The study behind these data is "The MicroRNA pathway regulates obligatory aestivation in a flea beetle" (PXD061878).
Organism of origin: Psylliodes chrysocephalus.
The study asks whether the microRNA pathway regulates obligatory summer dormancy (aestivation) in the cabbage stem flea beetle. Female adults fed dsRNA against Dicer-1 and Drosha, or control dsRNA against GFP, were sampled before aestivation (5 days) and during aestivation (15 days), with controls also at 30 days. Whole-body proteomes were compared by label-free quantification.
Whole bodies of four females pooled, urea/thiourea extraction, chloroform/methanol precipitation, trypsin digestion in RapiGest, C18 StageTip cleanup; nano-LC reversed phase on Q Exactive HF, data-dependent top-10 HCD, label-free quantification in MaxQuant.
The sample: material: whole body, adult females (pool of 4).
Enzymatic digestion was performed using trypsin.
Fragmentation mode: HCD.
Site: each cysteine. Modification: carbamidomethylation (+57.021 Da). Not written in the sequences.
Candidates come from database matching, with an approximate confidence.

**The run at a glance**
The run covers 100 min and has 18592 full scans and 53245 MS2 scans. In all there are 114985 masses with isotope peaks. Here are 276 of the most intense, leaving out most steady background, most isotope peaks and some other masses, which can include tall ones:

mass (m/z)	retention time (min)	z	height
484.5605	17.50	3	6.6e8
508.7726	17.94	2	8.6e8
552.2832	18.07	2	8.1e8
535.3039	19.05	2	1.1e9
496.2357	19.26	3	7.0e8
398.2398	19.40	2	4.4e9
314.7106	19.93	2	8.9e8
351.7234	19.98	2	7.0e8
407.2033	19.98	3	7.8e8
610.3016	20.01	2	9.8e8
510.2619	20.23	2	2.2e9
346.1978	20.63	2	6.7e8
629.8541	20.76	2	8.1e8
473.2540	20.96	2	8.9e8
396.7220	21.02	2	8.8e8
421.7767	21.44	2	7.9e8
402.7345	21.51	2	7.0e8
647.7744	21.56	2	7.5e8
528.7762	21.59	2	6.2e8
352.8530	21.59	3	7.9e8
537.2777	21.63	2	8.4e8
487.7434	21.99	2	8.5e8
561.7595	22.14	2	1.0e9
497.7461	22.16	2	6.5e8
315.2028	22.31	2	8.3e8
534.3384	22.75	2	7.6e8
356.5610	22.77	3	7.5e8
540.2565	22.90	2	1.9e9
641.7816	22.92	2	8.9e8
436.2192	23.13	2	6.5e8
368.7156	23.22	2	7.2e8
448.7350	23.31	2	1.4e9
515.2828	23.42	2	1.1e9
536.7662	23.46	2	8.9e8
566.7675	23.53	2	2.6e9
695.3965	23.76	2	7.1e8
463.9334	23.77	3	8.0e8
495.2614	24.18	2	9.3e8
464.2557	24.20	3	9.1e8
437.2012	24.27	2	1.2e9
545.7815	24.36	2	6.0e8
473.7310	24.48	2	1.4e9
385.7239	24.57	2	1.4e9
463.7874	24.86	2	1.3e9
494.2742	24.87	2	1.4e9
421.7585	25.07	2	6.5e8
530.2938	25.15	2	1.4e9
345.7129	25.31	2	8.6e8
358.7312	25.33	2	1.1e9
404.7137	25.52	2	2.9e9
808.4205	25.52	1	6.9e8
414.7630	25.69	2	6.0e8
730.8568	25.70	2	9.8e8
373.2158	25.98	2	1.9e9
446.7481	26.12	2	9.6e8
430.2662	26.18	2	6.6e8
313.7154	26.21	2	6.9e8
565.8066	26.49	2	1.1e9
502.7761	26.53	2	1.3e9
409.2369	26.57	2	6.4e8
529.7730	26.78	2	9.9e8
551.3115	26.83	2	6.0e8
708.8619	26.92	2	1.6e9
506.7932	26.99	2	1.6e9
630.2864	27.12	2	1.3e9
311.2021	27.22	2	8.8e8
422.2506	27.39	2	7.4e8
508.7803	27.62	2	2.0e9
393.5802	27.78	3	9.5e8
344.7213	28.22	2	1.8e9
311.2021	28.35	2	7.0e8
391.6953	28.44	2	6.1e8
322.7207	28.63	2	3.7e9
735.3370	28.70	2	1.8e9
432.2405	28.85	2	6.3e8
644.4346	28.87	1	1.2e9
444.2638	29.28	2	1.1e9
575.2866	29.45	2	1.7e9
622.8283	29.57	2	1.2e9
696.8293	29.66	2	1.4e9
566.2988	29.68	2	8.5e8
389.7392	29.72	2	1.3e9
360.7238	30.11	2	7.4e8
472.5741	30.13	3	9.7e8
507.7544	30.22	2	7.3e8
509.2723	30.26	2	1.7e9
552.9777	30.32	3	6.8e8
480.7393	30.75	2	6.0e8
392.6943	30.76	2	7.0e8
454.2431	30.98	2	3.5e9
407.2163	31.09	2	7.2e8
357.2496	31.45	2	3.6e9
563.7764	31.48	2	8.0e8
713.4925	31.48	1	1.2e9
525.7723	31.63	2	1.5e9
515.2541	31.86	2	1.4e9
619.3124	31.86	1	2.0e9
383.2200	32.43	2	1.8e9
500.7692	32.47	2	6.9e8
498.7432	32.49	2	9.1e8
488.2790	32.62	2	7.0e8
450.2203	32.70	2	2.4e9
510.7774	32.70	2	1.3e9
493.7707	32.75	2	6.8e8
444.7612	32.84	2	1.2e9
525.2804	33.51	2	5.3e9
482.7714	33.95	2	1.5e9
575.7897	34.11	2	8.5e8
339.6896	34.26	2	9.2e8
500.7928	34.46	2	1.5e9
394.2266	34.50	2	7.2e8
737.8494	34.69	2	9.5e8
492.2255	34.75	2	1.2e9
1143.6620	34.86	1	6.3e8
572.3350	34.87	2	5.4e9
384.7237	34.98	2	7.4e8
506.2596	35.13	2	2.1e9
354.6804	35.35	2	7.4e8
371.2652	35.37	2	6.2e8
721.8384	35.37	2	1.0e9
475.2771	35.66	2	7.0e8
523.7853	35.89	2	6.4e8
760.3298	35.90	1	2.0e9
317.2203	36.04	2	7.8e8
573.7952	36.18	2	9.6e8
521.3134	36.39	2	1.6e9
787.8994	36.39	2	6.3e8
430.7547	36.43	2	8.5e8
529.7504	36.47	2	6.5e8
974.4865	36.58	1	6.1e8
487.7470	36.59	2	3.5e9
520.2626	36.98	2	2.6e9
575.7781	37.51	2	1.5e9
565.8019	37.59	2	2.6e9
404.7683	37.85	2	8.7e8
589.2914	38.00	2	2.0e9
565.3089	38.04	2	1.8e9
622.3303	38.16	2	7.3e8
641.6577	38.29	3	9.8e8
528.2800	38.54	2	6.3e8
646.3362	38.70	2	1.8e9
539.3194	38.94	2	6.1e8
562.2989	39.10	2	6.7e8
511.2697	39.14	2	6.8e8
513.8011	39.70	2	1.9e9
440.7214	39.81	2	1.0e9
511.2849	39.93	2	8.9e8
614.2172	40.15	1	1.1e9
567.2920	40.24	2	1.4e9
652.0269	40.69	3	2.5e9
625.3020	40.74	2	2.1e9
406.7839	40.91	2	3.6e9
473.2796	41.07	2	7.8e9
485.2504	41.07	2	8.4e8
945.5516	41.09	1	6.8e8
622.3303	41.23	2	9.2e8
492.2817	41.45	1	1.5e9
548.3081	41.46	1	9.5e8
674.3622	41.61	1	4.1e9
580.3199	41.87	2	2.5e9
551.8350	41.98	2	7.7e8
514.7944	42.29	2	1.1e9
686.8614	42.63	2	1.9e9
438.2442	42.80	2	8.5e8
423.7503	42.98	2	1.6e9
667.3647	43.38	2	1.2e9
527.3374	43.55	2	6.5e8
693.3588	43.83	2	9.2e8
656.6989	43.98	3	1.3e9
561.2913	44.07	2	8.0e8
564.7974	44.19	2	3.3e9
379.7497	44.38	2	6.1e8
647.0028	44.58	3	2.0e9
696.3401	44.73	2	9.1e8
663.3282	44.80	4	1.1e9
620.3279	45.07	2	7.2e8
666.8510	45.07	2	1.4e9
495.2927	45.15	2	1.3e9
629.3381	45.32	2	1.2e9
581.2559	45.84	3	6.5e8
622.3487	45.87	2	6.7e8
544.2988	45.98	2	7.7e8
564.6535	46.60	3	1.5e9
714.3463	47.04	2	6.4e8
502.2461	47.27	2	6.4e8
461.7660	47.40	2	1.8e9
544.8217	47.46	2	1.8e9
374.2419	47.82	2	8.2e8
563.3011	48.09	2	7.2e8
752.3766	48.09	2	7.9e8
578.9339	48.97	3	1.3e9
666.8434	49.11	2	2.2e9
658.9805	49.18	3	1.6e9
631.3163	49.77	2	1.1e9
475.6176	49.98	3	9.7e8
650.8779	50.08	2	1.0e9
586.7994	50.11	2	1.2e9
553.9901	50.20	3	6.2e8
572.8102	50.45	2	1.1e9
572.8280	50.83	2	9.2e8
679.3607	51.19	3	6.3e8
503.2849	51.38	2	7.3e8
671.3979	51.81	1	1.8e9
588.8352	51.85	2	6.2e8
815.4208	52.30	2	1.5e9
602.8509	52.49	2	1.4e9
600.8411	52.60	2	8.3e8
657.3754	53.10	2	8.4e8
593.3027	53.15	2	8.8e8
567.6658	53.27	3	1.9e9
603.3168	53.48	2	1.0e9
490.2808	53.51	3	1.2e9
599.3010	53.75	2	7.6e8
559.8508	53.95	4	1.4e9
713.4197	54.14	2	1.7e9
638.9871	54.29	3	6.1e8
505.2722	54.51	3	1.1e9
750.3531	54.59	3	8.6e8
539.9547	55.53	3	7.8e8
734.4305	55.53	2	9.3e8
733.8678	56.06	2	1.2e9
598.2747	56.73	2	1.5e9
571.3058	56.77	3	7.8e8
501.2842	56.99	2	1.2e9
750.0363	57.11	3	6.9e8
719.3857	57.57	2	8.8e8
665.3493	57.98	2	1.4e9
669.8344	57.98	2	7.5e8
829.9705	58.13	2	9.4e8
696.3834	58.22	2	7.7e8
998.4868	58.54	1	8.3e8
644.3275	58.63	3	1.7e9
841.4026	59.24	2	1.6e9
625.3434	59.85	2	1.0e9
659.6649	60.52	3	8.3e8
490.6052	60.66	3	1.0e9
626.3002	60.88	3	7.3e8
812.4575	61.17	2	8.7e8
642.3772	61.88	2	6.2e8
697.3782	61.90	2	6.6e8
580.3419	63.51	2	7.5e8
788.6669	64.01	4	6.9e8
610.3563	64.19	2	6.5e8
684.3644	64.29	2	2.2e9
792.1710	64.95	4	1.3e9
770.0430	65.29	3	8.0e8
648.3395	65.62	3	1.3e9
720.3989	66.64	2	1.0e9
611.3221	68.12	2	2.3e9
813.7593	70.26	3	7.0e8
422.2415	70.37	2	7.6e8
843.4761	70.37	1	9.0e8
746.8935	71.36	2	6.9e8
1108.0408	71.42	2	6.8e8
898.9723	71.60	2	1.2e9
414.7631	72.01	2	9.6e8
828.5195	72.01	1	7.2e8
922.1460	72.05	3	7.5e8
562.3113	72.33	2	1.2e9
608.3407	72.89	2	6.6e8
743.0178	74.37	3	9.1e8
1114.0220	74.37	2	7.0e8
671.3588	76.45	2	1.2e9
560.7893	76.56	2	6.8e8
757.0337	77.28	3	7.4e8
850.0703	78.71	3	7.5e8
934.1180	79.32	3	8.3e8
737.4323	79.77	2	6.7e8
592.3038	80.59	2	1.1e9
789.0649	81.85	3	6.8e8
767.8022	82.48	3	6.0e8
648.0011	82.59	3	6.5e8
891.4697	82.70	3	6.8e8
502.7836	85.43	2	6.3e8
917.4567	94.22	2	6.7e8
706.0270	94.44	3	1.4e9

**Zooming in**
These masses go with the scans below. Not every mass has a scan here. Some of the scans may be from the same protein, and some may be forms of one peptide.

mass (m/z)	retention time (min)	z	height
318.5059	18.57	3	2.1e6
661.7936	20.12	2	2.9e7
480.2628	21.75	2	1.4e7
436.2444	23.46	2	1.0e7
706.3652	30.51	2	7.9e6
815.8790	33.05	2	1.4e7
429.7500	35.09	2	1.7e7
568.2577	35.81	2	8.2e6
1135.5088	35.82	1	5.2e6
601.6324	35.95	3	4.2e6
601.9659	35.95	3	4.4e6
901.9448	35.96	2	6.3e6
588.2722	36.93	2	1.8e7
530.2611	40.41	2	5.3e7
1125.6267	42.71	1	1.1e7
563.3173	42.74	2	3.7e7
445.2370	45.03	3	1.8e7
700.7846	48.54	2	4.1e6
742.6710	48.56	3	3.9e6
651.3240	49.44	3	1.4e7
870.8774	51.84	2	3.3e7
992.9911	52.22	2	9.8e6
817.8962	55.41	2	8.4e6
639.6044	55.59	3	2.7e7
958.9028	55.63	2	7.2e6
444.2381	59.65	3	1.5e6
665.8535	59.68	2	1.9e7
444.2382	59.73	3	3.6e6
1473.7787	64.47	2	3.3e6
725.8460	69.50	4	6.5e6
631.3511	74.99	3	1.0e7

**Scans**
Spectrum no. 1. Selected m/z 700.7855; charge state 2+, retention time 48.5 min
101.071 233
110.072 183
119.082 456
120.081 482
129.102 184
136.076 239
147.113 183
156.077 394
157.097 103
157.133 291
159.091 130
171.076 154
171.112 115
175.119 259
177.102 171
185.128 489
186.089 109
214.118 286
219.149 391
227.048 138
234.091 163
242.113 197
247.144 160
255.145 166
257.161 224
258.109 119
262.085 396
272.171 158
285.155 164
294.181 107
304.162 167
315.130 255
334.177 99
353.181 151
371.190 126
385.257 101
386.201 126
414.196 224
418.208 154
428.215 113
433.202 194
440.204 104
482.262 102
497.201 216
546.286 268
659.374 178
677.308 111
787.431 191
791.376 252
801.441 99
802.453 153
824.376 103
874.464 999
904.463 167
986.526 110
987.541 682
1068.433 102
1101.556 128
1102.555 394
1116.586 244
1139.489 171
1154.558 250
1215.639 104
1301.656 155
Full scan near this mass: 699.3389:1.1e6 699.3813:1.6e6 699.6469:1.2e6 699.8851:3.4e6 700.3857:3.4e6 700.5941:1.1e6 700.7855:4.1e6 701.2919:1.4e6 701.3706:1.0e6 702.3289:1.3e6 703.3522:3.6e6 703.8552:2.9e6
Candidate sequences:
  TCADEFMQYVH - 95%
Peak identities:
156.077  y1
255.145  y2
418.208  y3
677.308  y5
824.376  y6
1139.489  y9
262.085  b2
234.091  a2
101.071  imm. Q
110.072  imm. H
120.081  imm. F
136.076  imm. Y

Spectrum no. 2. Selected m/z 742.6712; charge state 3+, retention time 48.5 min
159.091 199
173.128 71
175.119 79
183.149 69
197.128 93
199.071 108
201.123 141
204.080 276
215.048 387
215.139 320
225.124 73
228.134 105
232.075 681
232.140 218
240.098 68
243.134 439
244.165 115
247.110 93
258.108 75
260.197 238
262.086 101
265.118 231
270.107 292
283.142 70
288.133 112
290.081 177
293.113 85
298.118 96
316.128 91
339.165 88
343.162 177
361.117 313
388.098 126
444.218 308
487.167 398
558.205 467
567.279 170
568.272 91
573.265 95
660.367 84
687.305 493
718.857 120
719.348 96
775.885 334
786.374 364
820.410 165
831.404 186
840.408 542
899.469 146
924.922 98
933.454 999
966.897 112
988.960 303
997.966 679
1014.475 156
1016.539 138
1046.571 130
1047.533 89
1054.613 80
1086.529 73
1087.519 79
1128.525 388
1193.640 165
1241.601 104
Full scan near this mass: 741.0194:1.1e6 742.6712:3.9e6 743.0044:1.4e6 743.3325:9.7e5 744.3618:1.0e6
Candidate sequences:
  ACEWENNEFILCRDELK - 99%
Peak identities:
260.197  y2
660.367  y5
820.410  y6
1046.571  y8
1193.640  y9
718.857  y11^2
775.885  y12^2
840.408  y13^2
933.454  y14^2
997.966  y15^2
232.075  b2
361.117  b3
831.404  y13-H2O^2
924.922  y14-NH3^2
988.960  y15-H2O^2
204.080  a2
215.139  int EL-CO
225.124  int EL-H2O
243.134  int EL
262.086  int CE-CO
288.133  int EW-CO
290.081  int CE
298.118  int EW-H2O
316.128  int EW
159.091  imm. W

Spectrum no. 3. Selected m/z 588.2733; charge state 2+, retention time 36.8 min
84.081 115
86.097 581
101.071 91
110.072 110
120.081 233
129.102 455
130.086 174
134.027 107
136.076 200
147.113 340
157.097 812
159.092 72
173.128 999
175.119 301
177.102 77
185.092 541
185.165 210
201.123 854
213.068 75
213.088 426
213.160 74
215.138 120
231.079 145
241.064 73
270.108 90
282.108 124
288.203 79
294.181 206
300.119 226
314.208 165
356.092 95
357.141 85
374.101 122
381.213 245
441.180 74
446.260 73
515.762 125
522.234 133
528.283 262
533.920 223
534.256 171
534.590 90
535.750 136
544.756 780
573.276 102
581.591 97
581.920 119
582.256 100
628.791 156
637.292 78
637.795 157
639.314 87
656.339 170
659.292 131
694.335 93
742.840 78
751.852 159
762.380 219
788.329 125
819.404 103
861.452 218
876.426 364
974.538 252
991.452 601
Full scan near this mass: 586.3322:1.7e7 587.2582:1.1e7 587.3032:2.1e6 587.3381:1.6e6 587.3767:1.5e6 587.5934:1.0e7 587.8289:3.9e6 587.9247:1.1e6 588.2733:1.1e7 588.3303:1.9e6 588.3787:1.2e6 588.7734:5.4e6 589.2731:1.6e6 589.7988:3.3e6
Candidate sequences:
  SPDGYQFSFK - 99%
Peak identities:
147.113  y1
294.181  y2
381.213  y3
528.283  y4
656.339  y5
819.404  y6
876.426  y7
991.452  y8
544.756  y9^2
185.092  b2
300.119  b3
357.141  b4
129.102  y1-H2O
130.086  y1-NH3
639.314  y5-NH3
535.750  y9-H2O^2
282.108  b3-H2O
157.097  a2
213.088  int PD
270.108  int PDG
84.081  imm. K-NH3
101.071  imm. Q
120.081  imm. F
136.076  imm. Y

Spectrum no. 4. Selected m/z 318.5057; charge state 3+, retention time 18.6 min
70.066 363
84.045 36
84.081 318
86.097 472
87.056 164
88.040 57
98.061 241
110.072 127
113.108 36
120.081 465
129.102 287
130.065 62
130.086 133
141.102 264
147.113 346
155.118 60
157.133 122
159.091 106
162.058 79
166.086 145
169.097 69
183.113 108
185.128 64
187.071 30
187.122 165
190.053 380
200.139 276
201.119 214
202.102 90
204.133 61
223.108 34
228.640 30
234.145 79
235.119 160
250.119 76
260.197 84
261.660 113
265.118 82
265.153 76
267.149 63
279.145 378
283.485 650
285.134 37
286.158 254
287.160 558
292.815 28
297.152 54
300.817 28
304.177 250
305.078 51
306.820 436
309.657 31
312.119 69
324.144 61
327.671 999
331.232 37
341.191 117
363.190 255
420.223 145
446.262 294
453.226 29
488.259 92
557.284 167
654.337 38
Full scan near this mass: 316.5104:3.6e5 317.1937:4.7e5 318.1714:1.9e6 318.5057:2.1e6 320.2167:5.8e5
Candidate sequences:
  NLAPHWSK isolated at M+1 - 99%
Peak identities:
147.113  y1
234.145  y2
420.223  y3
557.284  y4
279.145  y4^2
654.337  y5
327.671  y5^2
363.190  y6^2
267.149  b5^2
129.102  y1-H2O
130.086  y1-NH3
202.102  y3-NH3^2
87.056  a1
200.139  a2
70.066  imm. P
84.081  imm. K-NH3
86.097  imm. L/I
110.072  imm. H
159.091  imm. W

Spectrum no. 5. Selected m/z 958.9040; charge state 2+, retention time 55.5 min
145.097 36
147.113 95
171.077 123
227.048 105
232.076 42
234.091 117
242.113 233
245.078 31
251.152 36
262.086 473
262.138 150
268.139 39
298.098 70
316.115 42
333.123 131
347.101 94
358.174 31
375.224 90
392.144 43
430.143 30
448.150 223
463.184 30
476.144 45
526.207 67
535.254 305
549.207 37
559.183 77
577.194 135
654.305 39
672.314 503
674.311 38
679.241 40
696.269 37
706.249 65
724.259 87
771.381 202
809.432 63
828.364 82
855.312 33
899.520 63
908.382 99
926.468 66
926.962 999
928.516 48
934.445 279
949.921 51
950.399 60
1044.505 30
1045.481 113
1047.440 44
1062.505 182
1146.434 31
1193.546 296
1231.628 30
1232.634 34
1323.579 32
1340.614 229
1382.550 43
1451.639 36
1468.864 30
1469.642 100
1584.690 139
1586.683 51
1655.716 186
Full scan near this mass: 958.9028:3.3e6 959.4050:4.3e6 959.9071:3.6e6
Relative to scan 1, the neutral mass is about 516.24 Da heavier. Shared peaks include that scan's b2. Moved by the same mass: that scan's y1 to 672.314 (y5 here), y2 to 771.381 (y6 here), y3 to 934.445 (y7 here), y5 to 1193.546 (y9 here), y6 to 1340.614 (y10 here).
Candidate sequences:
  TCADEFMQYVHCLDK - 99%
Peak identities:
147.113  y1
262.138  y2
375.224  y3
535.254  y4
672.314  y5
771.381  y6
934.445  y7
1062.505  y8
1193.546  y9
1340.614  y10
1584.690  y12
1655.716  y13
828.364  y13^2
908.382  y14^2
262.086  b2
333.123  b3
448.150  b4
577.194  b5
724.259  b6
1382.550  b11
654.305  y5-H2O
1045.481  y8-NH3
1323.579  y10-NH3
1451.639  y11-H2O
430.143  b4-H2O
559.183  b5-H2O
706.249  b6-H2O
234.091  a2
696.269  a6
232.076  int CA
245.078  int DE
298.098  int HC
316.115  int ADE
347.101  int CAD
392.144  int DEF
463.184  int ADEF
476.144  int CADE
526.207  int HCLD

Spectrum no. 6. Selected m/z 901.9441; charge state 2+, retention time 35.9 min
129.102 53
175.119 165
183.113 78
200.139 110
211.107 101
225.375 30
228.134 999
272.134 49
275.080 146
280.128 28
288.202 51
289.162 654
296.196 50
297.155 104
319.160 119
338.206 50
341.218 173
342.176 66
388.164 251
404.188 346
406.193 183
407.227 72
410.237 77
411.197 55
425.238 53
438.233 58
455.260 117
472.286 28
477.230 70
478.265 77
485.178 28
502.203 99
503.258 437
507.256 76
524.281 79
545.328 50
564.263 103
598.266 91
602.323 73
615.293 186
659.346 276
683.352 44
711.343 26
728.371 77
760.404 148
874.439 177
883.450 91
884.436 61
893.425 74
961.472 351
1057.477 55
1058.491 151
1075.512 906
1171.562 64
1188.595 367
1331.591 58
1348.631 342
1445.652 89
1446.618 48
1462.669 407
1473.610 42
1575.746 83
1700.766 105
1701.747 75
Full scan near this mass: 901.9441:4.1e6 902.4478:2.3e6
Candidate sequences:
  ININCINSNTGVVDNR - 99%
Peak identities:
175.119  y1
289.162  y2
404.188  y3
503.258  y4
602.323  y5
659.346  y6
874.439  y8
961.472  y9
1075.512  y10
1188.595  y11
1348.631  y12
1462.669  y13
1575.746  y14
228.134  b2
341.218  b3
455.260  b4
615.293  b5
728.371  b6
272.134  y2-NH3
1058.491  y10-NH3
1171.562  y11-NH3
1331.591  y12-NH3
1445.652  y13-NH3
211.107  b2-NH3
438.233  b4-NH3
598.266  b5-NH3
711.343  b6-NH3
200.139  a2
893.425  prec-NH3^2
275.080  int NC
342.176  int NIN
388.164  int INC

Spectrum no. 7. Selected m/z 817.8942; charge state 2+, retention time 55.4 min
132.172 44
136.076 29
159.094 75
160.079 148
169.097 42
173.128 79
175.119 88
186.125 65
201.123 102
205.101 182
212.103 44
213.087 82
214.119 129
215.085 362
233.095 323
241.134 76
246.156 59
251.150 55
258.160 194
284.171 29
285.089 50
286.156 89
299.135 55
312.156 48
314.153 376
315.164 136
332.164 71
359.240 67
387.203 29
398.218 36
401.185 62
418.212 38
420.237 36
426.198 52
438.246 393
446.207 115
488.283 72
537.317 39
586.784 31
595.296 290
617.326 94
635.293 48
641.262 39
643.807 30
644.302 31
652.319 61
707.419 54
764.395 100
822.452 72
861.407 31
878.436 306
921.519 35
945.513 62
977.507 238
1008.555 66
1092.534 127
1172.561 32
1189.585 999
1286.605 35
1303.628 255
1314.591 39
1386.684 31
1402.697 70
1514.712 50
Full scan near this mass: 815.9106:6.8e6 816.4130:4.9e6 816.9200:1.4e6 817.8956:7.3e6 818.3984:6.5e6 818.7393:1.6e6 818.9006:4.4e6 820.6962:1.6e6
Candidate sequences:
  MTVNPDVNFEELAR - 99%
Peak identities:
175.119  y1
246.156  y2
359.240  y3
488.283  y4
617.326  y5
764.395  y6
878.436  y7
977.507  y8
1092.534  y9
1189.585  y10
595.296  y10^2
1303.628  y11
652.319  y11^2
1402.697  y12
233.095  b2
332.164  b3
446.207  b4
861.407  y7-NH3
1172.561  y10-NH3
586.784  y10-NH3^2
1286.605  y11-NH3
643.807  y11-NH3^2
215.085  b2-H2O
314.153  b3-H2O
641.262  b6-NH3
205.101  a2
418.212  a4
173.128  int TV-CO
186.125  int VN-CO
201.123  int TV
212.103  int NP
213.087  int PD
214.119  int VN
312.156  int PDV
315.164  int TVN
426.198  int VNPD

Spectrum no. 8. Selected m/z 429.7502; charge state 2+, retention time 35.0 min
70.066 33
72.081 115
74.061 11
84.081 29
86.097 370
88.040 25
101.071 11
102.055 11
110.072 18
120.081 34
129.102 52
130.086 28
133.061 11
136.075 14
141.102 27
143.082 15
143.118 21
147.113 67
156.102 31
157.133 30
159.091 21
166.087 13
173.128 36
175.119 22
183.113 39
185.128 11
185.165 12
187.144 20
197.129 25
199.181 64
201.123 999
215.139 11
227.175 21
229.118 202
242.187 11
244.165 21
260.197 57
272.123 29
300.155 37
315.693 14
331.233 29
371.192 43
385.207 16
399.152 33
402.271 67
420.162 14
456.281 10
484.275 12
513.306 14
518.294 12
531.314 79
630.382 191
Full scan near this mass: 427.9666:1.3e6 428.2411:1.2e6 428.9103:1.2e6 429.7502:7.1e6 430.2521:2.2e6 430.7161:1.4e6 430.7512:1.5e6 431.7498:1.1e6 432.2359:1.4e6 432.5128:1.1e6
Candidate sequences:
  DIVEAALK - 98%
Peak identities:
147.113  y1
260.197  y2
331.233  y3
402.271  y4
531.314  y5
630.382  y6
315.693  y6^2
229.118  b2
129.102  y1-H2O
130.086  y1-NH3
242.187  y2-H2O
513.306  y5-H2O
88.040  a1
201.123  a2
143.082  int AA
157.133  int AL-CO
185.128  int AL
272.123  int EAA
300.155  int VEA
371.192  int VEAA
385.207  int EAAL
72.081  imm. V
84.081  imm. K-NH3
86.097  imm. L/I
102.055  imm. E

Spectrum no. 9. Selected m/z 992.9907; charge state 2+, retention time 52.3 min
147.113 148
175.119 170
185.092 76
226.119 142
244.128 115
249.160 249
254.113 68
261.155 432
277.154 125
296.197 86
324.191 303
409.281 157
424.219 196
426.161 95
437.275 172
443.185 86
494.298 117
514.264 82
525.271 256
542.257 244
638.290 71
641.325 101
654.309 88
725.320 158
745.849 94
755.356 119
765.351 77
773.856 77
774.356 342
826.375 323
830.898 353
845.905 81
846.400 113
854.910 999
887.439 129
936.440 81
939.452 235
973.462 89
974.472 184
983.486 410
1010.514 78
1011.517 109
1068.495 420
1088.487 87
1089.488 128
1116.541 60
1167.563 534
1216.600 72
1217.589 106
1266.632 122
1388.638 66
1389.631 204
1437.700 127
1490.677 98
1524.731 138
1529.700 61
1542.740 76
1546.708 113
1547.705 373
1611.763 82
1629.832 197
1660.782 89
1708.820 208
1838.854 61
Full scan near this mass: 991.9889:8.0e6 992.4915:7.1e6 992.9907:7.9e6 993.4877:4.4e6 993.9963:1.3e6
Candidate sequences:
  LYPSSGNVVELTSSNFDR - 90%
Peak identities:
175.119  y1
638.290  y5
725.320  y6
826.375  y7
939.452  y8
1068.495  y9
1167.563  y10
1266.632  y11
1437.700  y13
1524.731  y14
1611.763  y15
1708.820  y16
854.910  y16^2
936.440  y17^2
277.154  b2
845.905  y16-H2O^2
846.400  y16-NH3^2
249.160  a2
443.185  int PSSGN
542.257  int PSSGNV

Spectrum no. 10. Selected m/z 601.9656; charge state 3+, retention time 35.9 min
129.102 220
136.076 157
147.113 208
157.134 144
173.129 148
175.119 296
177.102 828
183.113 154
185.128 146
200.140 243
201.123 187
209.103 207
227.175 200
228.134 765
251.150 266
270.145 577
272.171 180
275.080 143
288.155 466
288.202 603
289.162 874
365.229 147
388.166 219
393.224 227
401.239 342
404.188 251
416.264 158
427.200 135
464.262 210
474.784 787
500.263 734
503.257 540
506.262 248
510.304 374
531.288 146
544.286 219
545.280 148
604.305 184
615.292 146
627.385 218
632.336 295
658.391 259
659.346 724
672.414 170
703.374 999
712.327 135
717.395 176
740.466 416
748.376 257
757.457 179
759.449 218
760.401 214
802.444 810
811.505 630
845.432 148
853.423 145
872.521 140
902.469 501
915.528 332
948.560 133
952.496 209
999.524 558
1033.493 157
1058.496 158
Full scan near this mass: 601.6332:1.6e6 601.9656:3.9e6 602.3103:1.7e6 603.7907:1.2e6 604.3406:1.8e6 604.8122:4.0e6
Candidate sequences:
  ININCINSNTGVVDNR isolated at M+1 - 98%
Peak identities:
175.119  y1
289.162  y2
404.188  y3
503.257  y4
659.346  y6
760.401  y7
228.134  b2
615.292  b5
1058.496  y10-NH3
200.140  a2
388.166  int INC

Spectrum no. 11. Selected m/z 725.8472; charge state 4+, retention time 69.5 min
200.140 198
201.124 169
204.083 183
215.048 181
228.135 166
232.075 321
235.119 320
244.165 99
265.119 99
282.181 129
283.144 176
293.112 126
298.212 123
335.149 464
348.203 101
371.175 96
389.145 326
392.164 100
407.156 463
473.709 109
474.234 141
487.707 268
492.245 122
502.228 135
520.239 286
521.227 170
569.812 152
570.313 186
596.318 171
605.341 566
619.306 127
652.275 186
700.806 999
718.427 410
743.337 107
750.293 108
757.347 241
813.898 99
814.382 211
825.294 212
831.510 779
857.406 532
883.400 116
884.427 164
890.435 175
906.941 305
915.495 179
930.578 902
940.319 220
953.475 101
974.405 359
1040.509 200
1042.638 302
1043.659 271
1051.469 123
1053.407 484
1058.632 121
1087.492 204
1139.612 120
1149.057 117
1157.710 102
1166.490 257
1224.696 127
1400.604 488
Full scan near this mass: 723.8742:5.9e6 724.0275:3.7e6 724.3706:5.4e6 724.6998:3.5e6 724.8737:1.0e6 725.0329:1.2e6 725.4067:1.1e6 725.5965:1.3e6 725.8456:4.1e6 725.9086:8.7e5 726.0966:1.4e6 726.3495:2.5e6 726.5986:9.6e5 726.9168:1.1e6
Candidate sequences:
  ACEDKPLCIVSILPHILDCQSDCR isolated at M+1 - 99%
Peak identities:
335.149  y2
825.294  y6
940.319  y7
1053.407  y8
1166.490  y9
652.275  y10^2
1400.604  y11
700.806  y11^2
757.347  y12^2
813.898  y13^2
857.406  y14^2
906.941  y15^2
232.075  b2
814.382  b7
974.405  b8
487.707  b8^2
1087.492  b9
204.083  a2
348.203  int LPH
371.175  int PLC

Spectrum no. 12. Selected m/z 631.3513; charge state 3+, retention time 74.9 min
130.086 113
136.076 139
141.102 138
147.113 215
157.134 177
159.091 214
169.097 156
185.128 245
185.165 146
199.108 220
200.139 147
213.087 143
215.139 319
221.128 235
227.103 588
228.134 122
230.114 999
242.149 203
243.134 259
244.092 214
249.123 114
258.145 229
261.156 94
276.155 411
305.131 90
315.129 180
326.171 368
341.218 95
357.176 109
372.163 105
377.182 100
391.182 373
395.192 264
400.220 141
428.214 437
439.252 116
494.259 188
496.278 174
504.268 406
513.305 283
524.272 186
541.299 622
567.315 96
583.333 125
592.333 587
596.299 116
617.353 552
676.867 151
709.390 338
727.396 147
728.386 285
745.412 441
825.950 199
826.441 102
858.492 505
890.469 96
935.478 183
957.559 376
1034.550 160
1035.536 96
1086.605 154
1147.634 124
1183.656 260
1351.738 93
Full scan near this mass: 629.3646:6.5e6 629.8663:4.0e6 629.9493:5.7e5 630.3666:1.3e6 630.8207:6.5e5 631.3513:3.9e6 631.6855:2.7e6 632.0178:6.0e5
Candidate sequences:
  LAENIPAPEVIQLLDEK - 99%
Peak identities:
147.113  y1
276.155  y2
391.182  y3
504.268  y4
617.353  y5
745.412  y6
858.492  y7
957.559  y8
1086.605  y9
1183.656  y10
592.333  y10^2
1351.738  y12
185.128  b2
428.214  b4
541.299  b5
709.390  b7
935.478  b9
1034.550  b10
1147.634  b11
130.086  y1-NH3
258.145  y2-H2O
727.396  y6-H2O
728.386  y6-NH3
524.272  b5-NH3
157.134  a2
400.220  a4
513.305  a5
141.102  int PA-CO
169.097  int PA
199.108  int PE-CO
200.139  int NI-CO
227.103  int PE
228.134  int NI
242.149  int IQ
244.092  int EN
315.129  int AEN
326.171  int PEV
341.218  int VIQ
357.176  int ENI
395.192  int PAPE
439.252  int PEVI
494.259  int PAPEV
567.315  int PEVIQ

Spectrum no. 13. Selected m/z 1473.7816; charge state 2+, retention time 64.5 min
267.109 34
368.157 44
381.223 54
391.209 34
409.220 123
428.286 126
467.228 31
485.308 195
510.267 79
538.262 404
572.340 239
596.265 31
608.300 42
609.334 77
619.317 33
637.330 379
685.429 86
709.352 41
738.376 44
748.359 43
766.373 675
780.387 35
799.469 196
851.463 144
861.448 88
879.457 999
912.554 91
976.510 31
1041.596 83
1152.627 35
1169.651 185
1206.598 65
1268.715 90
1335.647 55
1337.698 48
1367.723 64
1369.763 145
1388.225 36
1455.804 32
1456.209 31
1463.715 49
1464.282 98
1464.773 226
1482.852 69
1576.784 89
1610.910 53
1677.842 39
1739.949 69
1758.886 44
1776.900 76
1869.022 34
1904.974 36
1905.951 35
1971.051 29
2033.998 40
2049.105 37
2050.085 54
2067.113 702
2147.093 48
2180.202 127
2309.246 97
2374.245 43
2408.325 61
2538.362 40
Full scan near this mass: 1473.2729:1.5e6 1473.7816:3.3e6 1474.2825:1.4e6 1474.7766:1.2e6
Candidate sequences:
  GITHEVELPTEEQLTVQEINLSGPALK isolated at M+1 - 99%
Peak identities:
428.286  y4
485.308  y5
572.340  y6
685.429  y7
799.469  y8
912.554  y9
1041.596  y10
1169.651  y11
1268.715  y12
1369.763  y13
1482.852  y14
1610.910  y15
1739.949  y16
1869.022  y17
2067.113  y19
2180.202  y20
2309.246  y21
2408.325  y22
1337.698  y24^2
1388.225  y25^2
409.220  b4
538.262  b5
637.330  b6
766.373  b7
879.457  b8
976.510  b9
1206.598  b11
1335.647  b12
1463.715  b13
1576.784  b14
1677.842  b15
1776.900  b16
1904.974  b17
2033.998  b18
2147.093  b19
2374.245  b21
1152.627  y11-NH3
2049.105  y19-H2O
2050.085  y19-NH3
391.209  b4-H2O
619.317  b6-H2O
748.359  b7-H2O
861.448  b8-H2O
780.387  b14-NH3^2
1758.886  b16-H2O
381.223  a4
510.267  a5
609.334  a6
738.376  a7
851.463  a8
1464.282  prec-H2O^2
1464.773  prec-NH3^2
267.109  int HE
368.157  int THE
467.228  int THEV

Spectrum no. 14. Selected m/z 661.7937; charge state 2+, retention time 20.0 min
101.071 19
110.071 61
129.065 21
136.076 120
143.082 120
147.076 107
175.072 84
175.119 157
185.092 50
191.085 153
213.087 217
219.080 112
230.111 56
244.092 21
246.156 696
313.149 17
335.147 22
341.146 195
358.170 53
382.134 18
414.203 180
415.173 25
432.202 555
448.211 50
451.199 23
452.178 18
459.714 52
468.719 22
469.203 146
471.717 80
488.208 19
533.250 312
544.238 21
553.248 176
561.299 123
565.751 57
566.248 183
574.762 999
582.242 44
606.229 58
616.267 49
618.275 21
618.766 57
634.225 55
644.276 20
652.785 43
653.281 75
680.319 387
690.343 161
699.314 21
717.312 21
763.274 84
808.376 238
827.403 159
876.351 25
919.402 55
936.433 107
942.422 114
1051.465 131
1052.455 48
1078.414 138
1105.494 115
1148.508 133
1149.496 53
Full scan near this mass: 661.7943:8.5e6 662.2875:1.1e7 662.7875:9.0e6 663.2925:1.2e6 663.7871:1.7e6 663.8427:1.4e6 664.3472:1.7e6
Candidate sequences:
  SSPDQQFTPCR - 99%
Peak identities:
175.119  y1
335.147  y2
432.202  y3
533.250  y4
680.319  y5
808.376  y6
936.433  y7
468.719  y7^2
1051.465  y8
1148.508  y9
574.762  y9^2
618.275  y10^2
175.072  b2
415.173  y3-NH3
919.402  y7-NH3
459.714  y7-H2O^2
565.751  y9-H2O^2
566.248  y9-NH3^2
147.076  a2
652.785  prec-H2O^2
653.281  prec-NH3^2
185.092  int SP
213.087  int PD
244.092  int DQ
341.146  int PDQ
469.203  int PDQQ
616.267  int PDQQF
101.071  imm. Q
Further peaks fit a co-eluting peptide: SMYDHELSDAR (2+, m/z 662.29): b2 219.080, y2 246.156, y4 448.211, y5 561.299, b5 634.225, y6 690.343, b6 763.274, y7 827.403, b7 876.351, y8 942.422, b9 1078.414, y9 1105.494

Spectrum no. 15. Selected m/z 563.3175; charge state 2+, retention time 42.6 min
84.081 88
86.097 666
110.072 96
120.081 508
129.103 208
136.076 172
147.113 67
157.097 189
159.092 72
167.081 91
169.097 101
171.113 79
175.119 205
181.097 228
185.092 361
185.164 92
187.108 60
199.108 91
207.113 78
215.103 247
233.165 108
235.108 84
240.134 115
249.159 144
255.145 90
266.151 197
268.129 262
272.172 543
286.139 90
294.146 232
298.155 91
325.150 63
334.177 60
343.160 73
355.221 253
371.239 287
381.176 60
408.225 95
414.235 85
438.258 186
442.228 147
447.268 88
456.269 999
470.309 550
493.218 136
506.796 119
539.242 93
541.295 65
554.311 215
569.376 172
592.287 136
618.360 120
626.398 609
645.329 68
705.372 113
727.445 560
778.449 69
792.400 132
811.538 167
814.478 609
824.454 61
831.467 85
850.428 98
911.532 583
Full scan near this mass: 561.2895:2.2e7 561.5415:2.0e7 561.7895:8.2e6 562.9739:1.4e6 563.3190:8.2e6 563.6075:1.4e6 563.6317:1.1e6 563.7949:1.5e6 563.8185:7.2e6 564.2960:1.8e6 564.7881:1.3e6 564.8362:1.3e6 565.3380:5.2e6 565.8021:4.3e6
Candidate sequences:
  (+42.01)-ATPSTGVVVPR - 99%
Peak identities:
175.119  y1
272.172  y2
371.239  y3
470.309  y4
569.376  y5
626.398  y6
727.445  y7
814.478  y8
911.532  y9
456.269  y9^2
506.796  y10^2
215.103  b2
255.145  y2-NH3
355.221  y7-H2O^2
447.268  y9-H2O^2
294.146  b3-H2O
381.176  b4-H2O
539.242  b6-H2O
187.108  a2
554.311  prec-H2O^2
129.103  int GV-CO
157.097  int GV
167.081  int PS-H2O
171.113  int TP-CO
181.097  int TP-H2O
185.092  int PS
199.108  int TP
268.129  int TPS-H2O
286.139  int TPS
343.160  int PSTG
442.228  int PSTGV
541.295  int PSTGVV

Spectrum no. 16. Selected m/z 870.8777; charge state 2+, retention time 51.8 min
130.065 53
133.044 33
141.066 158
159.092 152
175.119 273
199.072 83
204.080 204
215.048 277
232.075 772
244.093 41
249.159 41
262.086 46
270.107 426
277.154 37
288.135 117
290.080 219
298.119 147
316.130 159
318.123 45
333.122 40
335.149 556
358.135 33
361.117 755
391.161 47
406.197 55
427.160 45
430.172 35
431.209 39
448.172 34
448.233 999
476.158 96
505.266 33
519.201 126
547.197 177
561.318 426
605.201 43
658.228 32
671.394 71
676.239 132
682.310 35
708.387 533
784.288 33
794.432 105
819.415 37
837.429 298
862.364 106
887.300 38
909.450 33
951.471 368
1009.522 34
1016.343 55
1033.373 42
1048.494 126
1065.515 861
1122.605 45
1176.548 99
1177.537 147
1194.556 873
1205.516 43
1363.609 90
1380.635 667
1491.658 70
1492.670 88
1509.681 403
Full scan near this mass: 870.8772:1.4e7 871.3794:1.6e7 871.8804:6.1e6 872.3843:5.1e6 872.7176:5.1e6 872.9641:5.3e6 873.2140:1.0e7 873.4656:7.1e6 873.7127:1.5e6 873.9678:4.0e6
Against scan 2, this peptide measures about 485.25 Da lighter. Shared peaks include scan 2's b2 and b3. Moved by the same mass: scan 2's y5 to 175.119 (y1 here), y6 to 335.149 (y2 here), y8 to 561.318 (y4 here), y9 to 708.387 (y5 here).
Candidate sequences:
  ACEWENNEFILCR - 99%
Peak identities:
175.119  y1
335.149  y2
448.233  y3
561.318  y4
708.387  y5
837.429  y6
951.471  y7
1065.515  y8
1194.556  y9
1380.635  y10
1509.681  y11
232.075  b2
361.117  b3
547.197  b4
676.239  b5
1033.373  b8
318.123  y2-NH3
431.209  y3-NH3
819.415  y6-H2O
1048.494  y8-NH3
1176.548  y9-H2O
1177.537  y9-NH3
1363.609  y10-NH3
682.310  y10-NH3^2
1491.658  y11-H2O
658.228  b5-H2O
887.300  b7-NH3
1016.343  b8-NH3
204.080  a2
333.122  a3
519.201  a4
862.364  prec-NH3^2
244.093  int EN
262.086  int CE-CO
288.135  int EW-CO
290.080  int CE
298.119  int EW-H2O
316.130  int EW
358.135  int ENN
391.161  int NEF
430.172  int WEN
476.158  int CEW
605.201  int CEWE
133.044  imm. C(cam)
159.092  imm. W
1492.670  y11-H2O 13C

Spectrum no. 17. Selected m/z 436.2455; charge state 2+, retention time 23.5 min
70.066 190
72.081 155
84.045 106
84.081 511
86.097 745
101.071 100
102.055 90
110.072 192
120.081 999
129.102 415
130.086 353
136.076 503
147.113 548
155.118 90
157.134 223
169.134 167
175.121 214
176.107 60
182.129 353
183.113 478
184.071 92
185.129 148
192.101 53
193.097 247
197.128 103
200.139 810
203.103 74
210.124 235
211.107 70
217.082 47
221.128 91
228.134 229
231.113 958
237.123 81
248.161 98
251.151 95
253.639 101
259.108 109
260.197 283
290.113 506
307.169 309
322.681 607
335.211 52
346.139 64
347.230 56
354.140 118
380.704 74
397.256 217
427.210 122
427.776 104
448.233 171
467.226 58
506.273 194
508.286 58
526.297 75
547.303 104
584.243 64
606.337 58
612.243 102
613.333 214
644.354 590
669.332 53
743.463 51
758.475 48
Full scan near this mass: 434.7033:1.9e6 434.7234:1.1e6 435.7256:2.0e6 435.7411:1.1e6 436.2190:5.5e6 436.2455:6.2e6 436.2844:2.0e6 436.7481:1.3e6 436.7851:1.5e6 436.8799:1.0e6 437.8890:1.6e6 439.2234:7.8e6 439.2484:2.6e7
Candidate sequences:
  QVPVLCR - 90%
Peak identities:
175.121  y1
448.233  y3
547.303  y4
644.354  y5
322.681  y5^2
228.134  b2
210.124  b2-H2O
211.107  b2-NH3
101.071  a1
200.139  a2
70.066  imm. P
72.081  imm. V
84.045  imm. Q-NH3
86.097  imm. L/I

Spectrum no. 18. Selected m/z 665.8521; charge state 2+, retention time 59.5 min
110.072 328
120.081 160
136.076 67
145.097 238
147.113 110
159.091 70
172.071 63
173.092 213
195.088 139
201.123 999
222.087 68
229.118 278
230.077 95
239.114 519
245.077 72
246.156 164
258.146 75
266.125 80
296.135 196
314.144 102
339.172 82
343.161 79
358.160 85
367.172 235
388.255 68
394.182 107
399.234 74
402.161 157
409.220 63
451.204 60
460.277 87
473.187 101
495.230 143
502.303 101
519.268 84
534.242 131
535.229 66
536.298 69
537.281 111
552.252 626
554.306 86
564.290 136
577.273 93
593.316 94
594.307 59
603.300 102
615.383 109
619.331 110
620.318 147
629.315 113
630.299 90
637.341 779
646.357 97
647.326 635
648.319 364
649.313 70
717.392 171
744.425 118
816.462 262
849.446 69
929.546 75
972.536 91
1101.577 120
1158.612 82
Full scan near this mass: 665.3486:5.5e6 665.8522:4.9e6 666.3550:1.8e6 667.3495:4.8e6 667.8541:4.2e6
Candidate sequences:
  TANDIVAWALEK - 99%
Peak identities:
147.113  y1
460.277  y4
646.357  y5
717.392  y6
816.462  y7
929.546  y8
1158.612  y10
173.092  b2
402.161  b4
258.146  y2-H2O
145.097  a2
159.091  imm. W
Further peaks fit a co-eluting peptide: DIEDLELNLQK (2+, m/z 665.35): b2 229.118, b3 358.160, y3 388.255, b4 473.187, y5 615.383, y6 744.425, y8 972.536, y9 1101.577

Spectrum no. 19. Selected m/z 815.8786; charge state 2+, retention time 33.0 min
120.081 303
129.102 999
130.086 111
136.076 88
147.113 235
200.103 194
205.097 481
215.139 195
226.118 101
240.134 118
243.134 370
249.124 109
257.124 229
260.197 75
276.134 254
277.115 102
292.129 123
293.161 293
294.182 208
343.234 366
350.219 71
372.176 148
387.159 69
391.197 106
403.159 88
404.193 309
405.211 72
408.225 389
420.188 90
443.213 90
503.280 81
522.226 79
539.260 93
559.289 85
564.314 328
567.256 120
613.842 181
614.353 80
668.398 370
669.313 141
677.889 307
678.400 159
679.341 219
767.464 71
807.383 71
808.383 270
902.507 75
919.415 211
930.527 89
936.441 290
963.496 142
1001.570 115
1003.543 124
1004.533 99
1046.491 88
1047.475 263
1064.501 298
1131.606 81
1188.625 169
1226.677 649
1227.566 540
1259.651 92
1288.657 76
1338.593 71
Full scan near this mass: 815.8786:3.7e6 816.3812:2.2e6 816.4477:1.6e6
Candidate sequences:
  FGAQYQQEDGVNFK - 99%
Peak identities:
147.113  y1
294.182  y2
408.225  y3
564.314  y5
679.341  y6
808.383  y7
936.441  y8
1064.501  y9
1227.566  y10
205.097  b2
276.134  b3
404.193  b4
567.256  b5
129.102  y1-H2O
130.086  y1-NH3
391.197  y3-NH3
919.415  y8-NH3
1046.491  y9-H2O
1047.475  y9-NH3
1338.593  y11-NH3
669.313  y11-H2O^2
539.260  a5
200.103  int AQ
257.124  int QQ
292.129  int QY
420.188  int QYQ
120.081  imm. F
136.076  imm. Y

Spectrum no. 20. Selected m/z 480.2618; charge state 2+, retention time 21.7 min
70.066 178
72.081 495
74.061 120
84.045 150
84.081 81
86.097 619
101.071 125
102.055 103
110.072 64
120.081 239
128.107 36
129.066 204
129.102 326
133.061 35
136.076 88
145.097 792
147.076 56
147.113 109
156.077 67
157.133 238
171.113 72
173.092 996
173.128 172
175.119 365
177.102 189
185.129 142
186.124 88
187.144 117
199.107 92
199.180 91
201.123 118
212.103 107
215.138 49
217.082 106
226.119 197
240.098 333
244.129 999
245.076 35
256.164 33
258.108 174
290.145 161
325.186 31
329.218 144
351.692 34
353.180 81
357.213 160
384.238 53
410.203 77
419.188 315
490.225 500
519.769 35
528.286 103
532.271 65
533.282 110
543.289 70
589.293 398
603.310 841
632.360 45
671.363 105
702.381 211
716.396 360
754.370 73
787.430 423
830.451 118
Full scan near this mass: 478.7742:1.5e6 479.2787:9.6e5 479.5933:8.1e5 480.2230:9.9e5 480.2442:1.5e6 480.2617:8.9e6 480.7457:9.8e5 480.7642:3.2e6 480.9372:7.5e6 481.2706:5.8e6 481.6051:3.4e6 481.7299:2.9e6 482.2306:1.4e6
Candidate sequences:
  TAAILAEDR - 99%
Peak identities:
175.119  y1
290.145  y2
419.188  y3
490.225  y4
603.310  y5
716.396  y6
787.430  y7
173.092  b2
244.129  b3
357.213  b4
226.119  b3-H2O
74.061  a1
145.097  a2
329.218  a4
157.133  int AI-CO
185.129  int AI
217.082  int ED-CO
245.076  int ED
256.164  int AAI
84.045  imm. E-H2O
86.097  imm. L/I
102.055  imm. E

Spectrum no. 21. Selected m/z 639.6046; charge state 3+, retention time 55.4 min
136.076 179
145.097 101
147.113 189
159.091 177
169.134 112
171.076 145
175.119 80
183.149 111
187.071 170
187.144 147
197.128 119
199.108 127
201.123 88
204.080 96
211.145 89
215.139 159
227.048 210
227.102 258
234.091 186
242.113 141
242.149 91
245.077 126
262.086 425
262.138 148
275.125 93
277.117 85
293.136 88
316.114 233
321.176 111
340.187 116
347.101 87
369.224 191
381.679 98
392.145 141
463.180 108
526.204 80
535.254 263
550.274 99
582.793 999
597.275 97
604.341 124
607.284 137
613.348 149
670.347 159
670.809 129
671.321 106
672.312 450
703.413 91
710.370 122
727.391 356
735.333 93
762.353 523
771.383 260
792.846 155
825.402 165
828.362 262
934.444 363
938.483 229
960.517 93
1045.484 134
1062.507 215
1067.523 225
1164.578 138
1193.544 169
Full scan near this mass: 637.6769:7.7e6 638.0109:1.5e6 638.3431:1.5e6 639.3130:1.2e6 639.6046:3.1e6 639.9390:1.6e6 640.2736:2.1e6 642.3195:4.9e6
Same neutral mass as scan 5, at another charge and at about the same time. The peaks in common include that scan's y2, y4, y5, y6, y7, y8, y9 and y13^2.
Candidate sequences:
  TCADEFMQYVHCLDK - 99%
Peak identities:
147.113  y1
262.138  y2
535.254  y4
672.312  y5
771.383  y6
934.444  y7
1062.507  y8
1193.544  y9
597.275  y9^2
670.809  y10^2
735.333  y11^2
792.846  y12^2
828.362  y13^2
262.086  b2
1045.484  y8-NH3
234.091  a2
316.114  int ADE
347.101  int CAD
392.145  int DEF
463.180  int ADEF
526.204  int HCLD
136.076  imm. Y

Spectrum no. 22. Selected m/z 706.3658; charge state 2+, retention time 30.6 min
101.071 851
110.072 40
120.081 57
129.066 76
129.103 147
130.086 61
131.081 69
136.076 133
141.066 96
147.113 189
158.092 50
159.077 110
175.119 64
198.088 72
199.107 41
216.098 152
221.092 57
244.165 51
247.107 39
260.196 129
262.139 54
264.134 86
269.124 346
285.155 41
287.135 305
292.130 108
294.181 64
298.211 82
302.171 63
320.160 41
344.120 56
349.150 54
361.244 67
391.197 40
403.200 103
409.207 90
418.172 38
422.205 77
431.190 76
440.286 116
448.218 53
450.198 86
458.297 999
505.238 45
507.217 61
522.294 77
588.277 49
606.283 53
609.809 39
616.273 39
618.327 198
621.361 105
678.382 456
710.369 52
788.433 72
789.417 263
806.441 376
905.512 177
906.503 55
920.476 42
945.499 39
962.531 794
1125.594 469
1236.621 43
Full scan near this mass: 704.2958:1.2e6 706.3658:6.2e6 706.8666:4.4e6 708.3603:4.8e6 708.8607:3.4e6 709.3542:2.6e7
Candidate sequences:
  ASQYGVQGYPTIK - 99%
Peak identities:
147.113  y1
260.196  y2
361.244  y3
458.297  y4
621.361  y5
678.382  y6
806.441  y7
905.512  y8
962.531  y9
1125.594  y10
159.077  b2
287.135  b3
450.198  b4
507.217  b5
606.283  b6
129.103  y1-H2O
130.086  y1-NH3
440.286  y4-H2O
788.433  y7-H2O
789.417  y7-NH3
945.499  y9-NH3
1236.621  y11-NH3
618.327  y11-H2O^2
141.066  b2-H2O
269.124  b3-H2O
588.277  b6-H2O
131.081  a2
422.205  a4
198.088  int SQ-H2O
199.107  int PT
216.098  int SQ
221.092  int YG
264.134  int QY-CO
285.155  int GVQ
292.130  int QY
320.160  int YGV
349.150  int QYG
448.218  int QYGV
101.071  imm. Q
136.076  imm. Y

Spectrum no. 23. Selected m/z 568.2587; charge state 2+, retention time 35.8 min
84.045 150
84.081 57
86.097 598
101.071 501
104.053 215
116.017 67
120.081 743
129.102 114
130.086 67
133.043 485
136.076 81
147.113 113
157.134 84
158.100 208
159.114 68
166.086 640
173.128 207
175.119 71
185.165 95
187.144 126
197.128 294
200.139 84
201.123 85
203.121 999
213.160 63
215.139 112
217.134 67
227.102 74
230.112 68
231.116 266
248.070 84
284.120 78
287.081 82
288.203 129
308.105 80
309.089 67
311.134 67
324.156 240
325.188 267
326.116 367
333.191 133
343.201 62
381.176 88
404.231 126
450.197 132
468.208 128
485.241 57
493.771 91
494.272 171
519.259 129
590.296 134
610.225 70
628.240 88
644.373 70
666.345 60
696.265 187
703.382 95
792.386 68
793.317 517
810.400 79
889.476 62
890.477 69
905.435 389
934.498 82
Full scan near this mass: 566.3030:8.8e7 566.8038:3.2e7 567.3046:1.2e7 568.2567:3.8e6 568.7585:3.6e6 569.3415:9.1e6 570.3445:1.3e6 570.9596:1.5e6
Candidate sequences:
  LTQPPEGSCF - 99%
Peak identities:
166.086  y1
326.116  y2
696.265  y6
793.317  y7
215.139  b2
343.201  b3
666.345  b6
810.400  b8
308.105  y2-H2O
197.128  b2-H2O
325.188  b3-H2O
792.386  b8-H2O
187.144  a2
324.156  int PPE
381.176  int PPEG
468.208  int PPEGS
628.240  int PPEGSC
84.045  imm. E-H2O
86.097  imm. L/I
101.071  imm. Q
120.081  imm. F
133.043  imm. C(cam)

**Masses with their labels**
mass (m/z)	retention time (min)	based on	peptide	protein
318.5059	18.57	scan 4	NLAPHWSK isolated at M+1	Protein disulfide-isomerase A6 homolog (A0A9P0CPK9)
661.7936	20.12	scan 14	SSPDQQFTPCR	NADH dehydrogenase [ubiquinone] 1 alpha subcomplex subunit 8 (A0A9P0CPE0)
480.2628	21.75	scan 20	TAAILAEDR	Uncharacterized protein (A0A9P0CEX9)
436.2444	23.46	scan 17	QVPVLCR	UBC core domain-containing protein (A0A9P0D8U9)
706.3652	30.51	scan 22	ASQYGVQGYPTIK	Protein disulfide-isomerase A6 homolog (A0A9P0CPK9)
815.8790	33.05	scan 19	FGAQYQQEDGVNFK	Uncharacterized protein (A0A9P0CEX9)
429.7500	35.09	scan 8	DIVEAALK	Protein disulfide-isomerase A6 homolog (A0A9P0CPK9)
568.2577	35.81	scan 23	LTQPPEGSCF	UBC core domain-containing protein (A0A9P0D8U9)
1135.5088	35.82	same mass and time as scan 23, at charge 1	LTQPPEGSCF	UBC core domain-containing protein (A0A9P0D8U9)
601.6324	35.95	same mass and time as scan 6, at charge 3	ININCINSNTGVVDNR	UBC core domain-containing protein (A0A9P0D8U9)
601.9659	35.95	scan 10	ININCINSNTGVVDNR isolated at M+1	UBC core domain-containing protein (A0A9P0D8U9)
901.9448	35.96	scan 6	ININCINSNTGVVDNR	UBC core domain-containing protein (A0A9P0D8U9)
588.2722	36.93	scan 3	SPDGYQFSFK	Uncharacterized protein (A0A9P0CEX9)
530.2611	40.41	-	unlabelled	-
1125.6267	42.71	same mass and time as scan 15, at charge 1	(+42.01)-ATPSTGVVVPR	UBC core domain-containing protein (A0A9P0D8U9)
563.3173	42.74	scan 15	(+42.01)-ATPSTGVVVPR	UBC core domain-containing protein (A0A9P0D8U9)
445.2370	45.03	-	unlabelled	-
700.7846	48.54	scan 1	TCADEFMQYVH	NADH dehydrogenase [ubiquinone] 1 alpha subcomplex subunit 8 (A0A9P0CPE0)
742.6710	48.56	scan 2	ACEWENNEFILCRDELK	NADH dehydrogenase [ubiquinone] 1 alpha subcomplex subunit 8 (A0A9P0CPE0)
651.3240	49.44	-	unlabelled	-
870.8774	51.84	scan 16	ACEWENNEFILCR	NADH dehydrogenase [ubiquinone] 1 alpha subcomplex subunit 8 (A0A9P0CPE0)
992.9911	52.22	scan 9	LYPSSGNVVELTSSNFDR	Protein disulfide-isomerase A6 homolog (A0A9P0CPK9)
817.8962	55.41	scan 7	MTVNPDVNFEELAR	AAA+ ATPase domain-containing protein (A0A9P0G9P2)
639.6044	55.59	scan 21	TCADEFMQYVHCLDK	NADH dehydrogenase [ubiquinone] 1 alpha subcomplex subunit 8 (A0A9P0CPE0)
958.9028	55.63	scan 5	TCADEFMQYVHCLDK	NADH dehydrogenase [ubiquinone] 1 alpha subcomplex subunit 8 (A0A9P0CPE0)
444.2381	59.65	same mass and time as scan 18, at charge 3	TANDIVAWALEK	Protein disulfide-isomerase A6 homolog (A0A9P0CPK9)
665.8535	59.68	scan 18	TANDIVAWALEK	Protein disulfide-isomerase A6 homolog (A0A9P0CPK9)
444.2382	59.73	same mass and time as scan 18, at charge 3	TANDIVAWALEK	Protein disulfide-isomerase A6 homolog (A0A9P0CPK9)
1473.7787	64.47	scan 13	GITHEVELPTEEQLTVQEINLSGPALK isolated at M+1	NADH dehydrogenase [ubiquinone] 1 alpha subcomplex subunit 8 (A0A9P0CPE0)
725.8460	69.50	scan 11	ACEDKPLCIVSILPHILDCQSDCR isolated at M+1	Protein disulfide-isomerase A6 homolog (A0A9P0CPK9)
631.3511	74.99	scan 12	LAENIPAPEVIQLLDEK	Protein disulfide-isomerase A6 homolog (A0A9P0CPK9)

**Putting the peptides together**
- Scans 1, 2, 5, 13, 14, 16 and 21: 6 peptides of NADH dehydrogenase [ubiquinone] 1 alpha subcomplex subunit 8 (PSYICH_LOCUS3389, A0A9P0CPE0). These scans cover residues 2-28, 37-53 and 79-104 of its 175 residues.
- Scans 3, 19 and 20: 3 peptides of Uncharacterized protein (PSYICH_LOCUS332, A0A9P0CEX9). These scans cover residues 25-33, 41-54 and 194-203 of its 205 residues.
- Scans 4, 8, 9, 11, 12, 18 and 22: 7 peptides of Protein disulfide-isomerase A6 homolog (PSYICH_LOCUS4479, A0A9P0CPK9). These scans cover residues 17-34, 119-126, 186-193, 216-228, 246-274 and 279-302 of its 427 residues.
- Scans 6, 10, 15, 17 and 23: 4 peptides of UBC core domain-containing protein (PSYICH_LOCUS12463, A0A9P0D8U9). These scans cover residues 2-12, 87-109 and 135-144 of its 144 residues.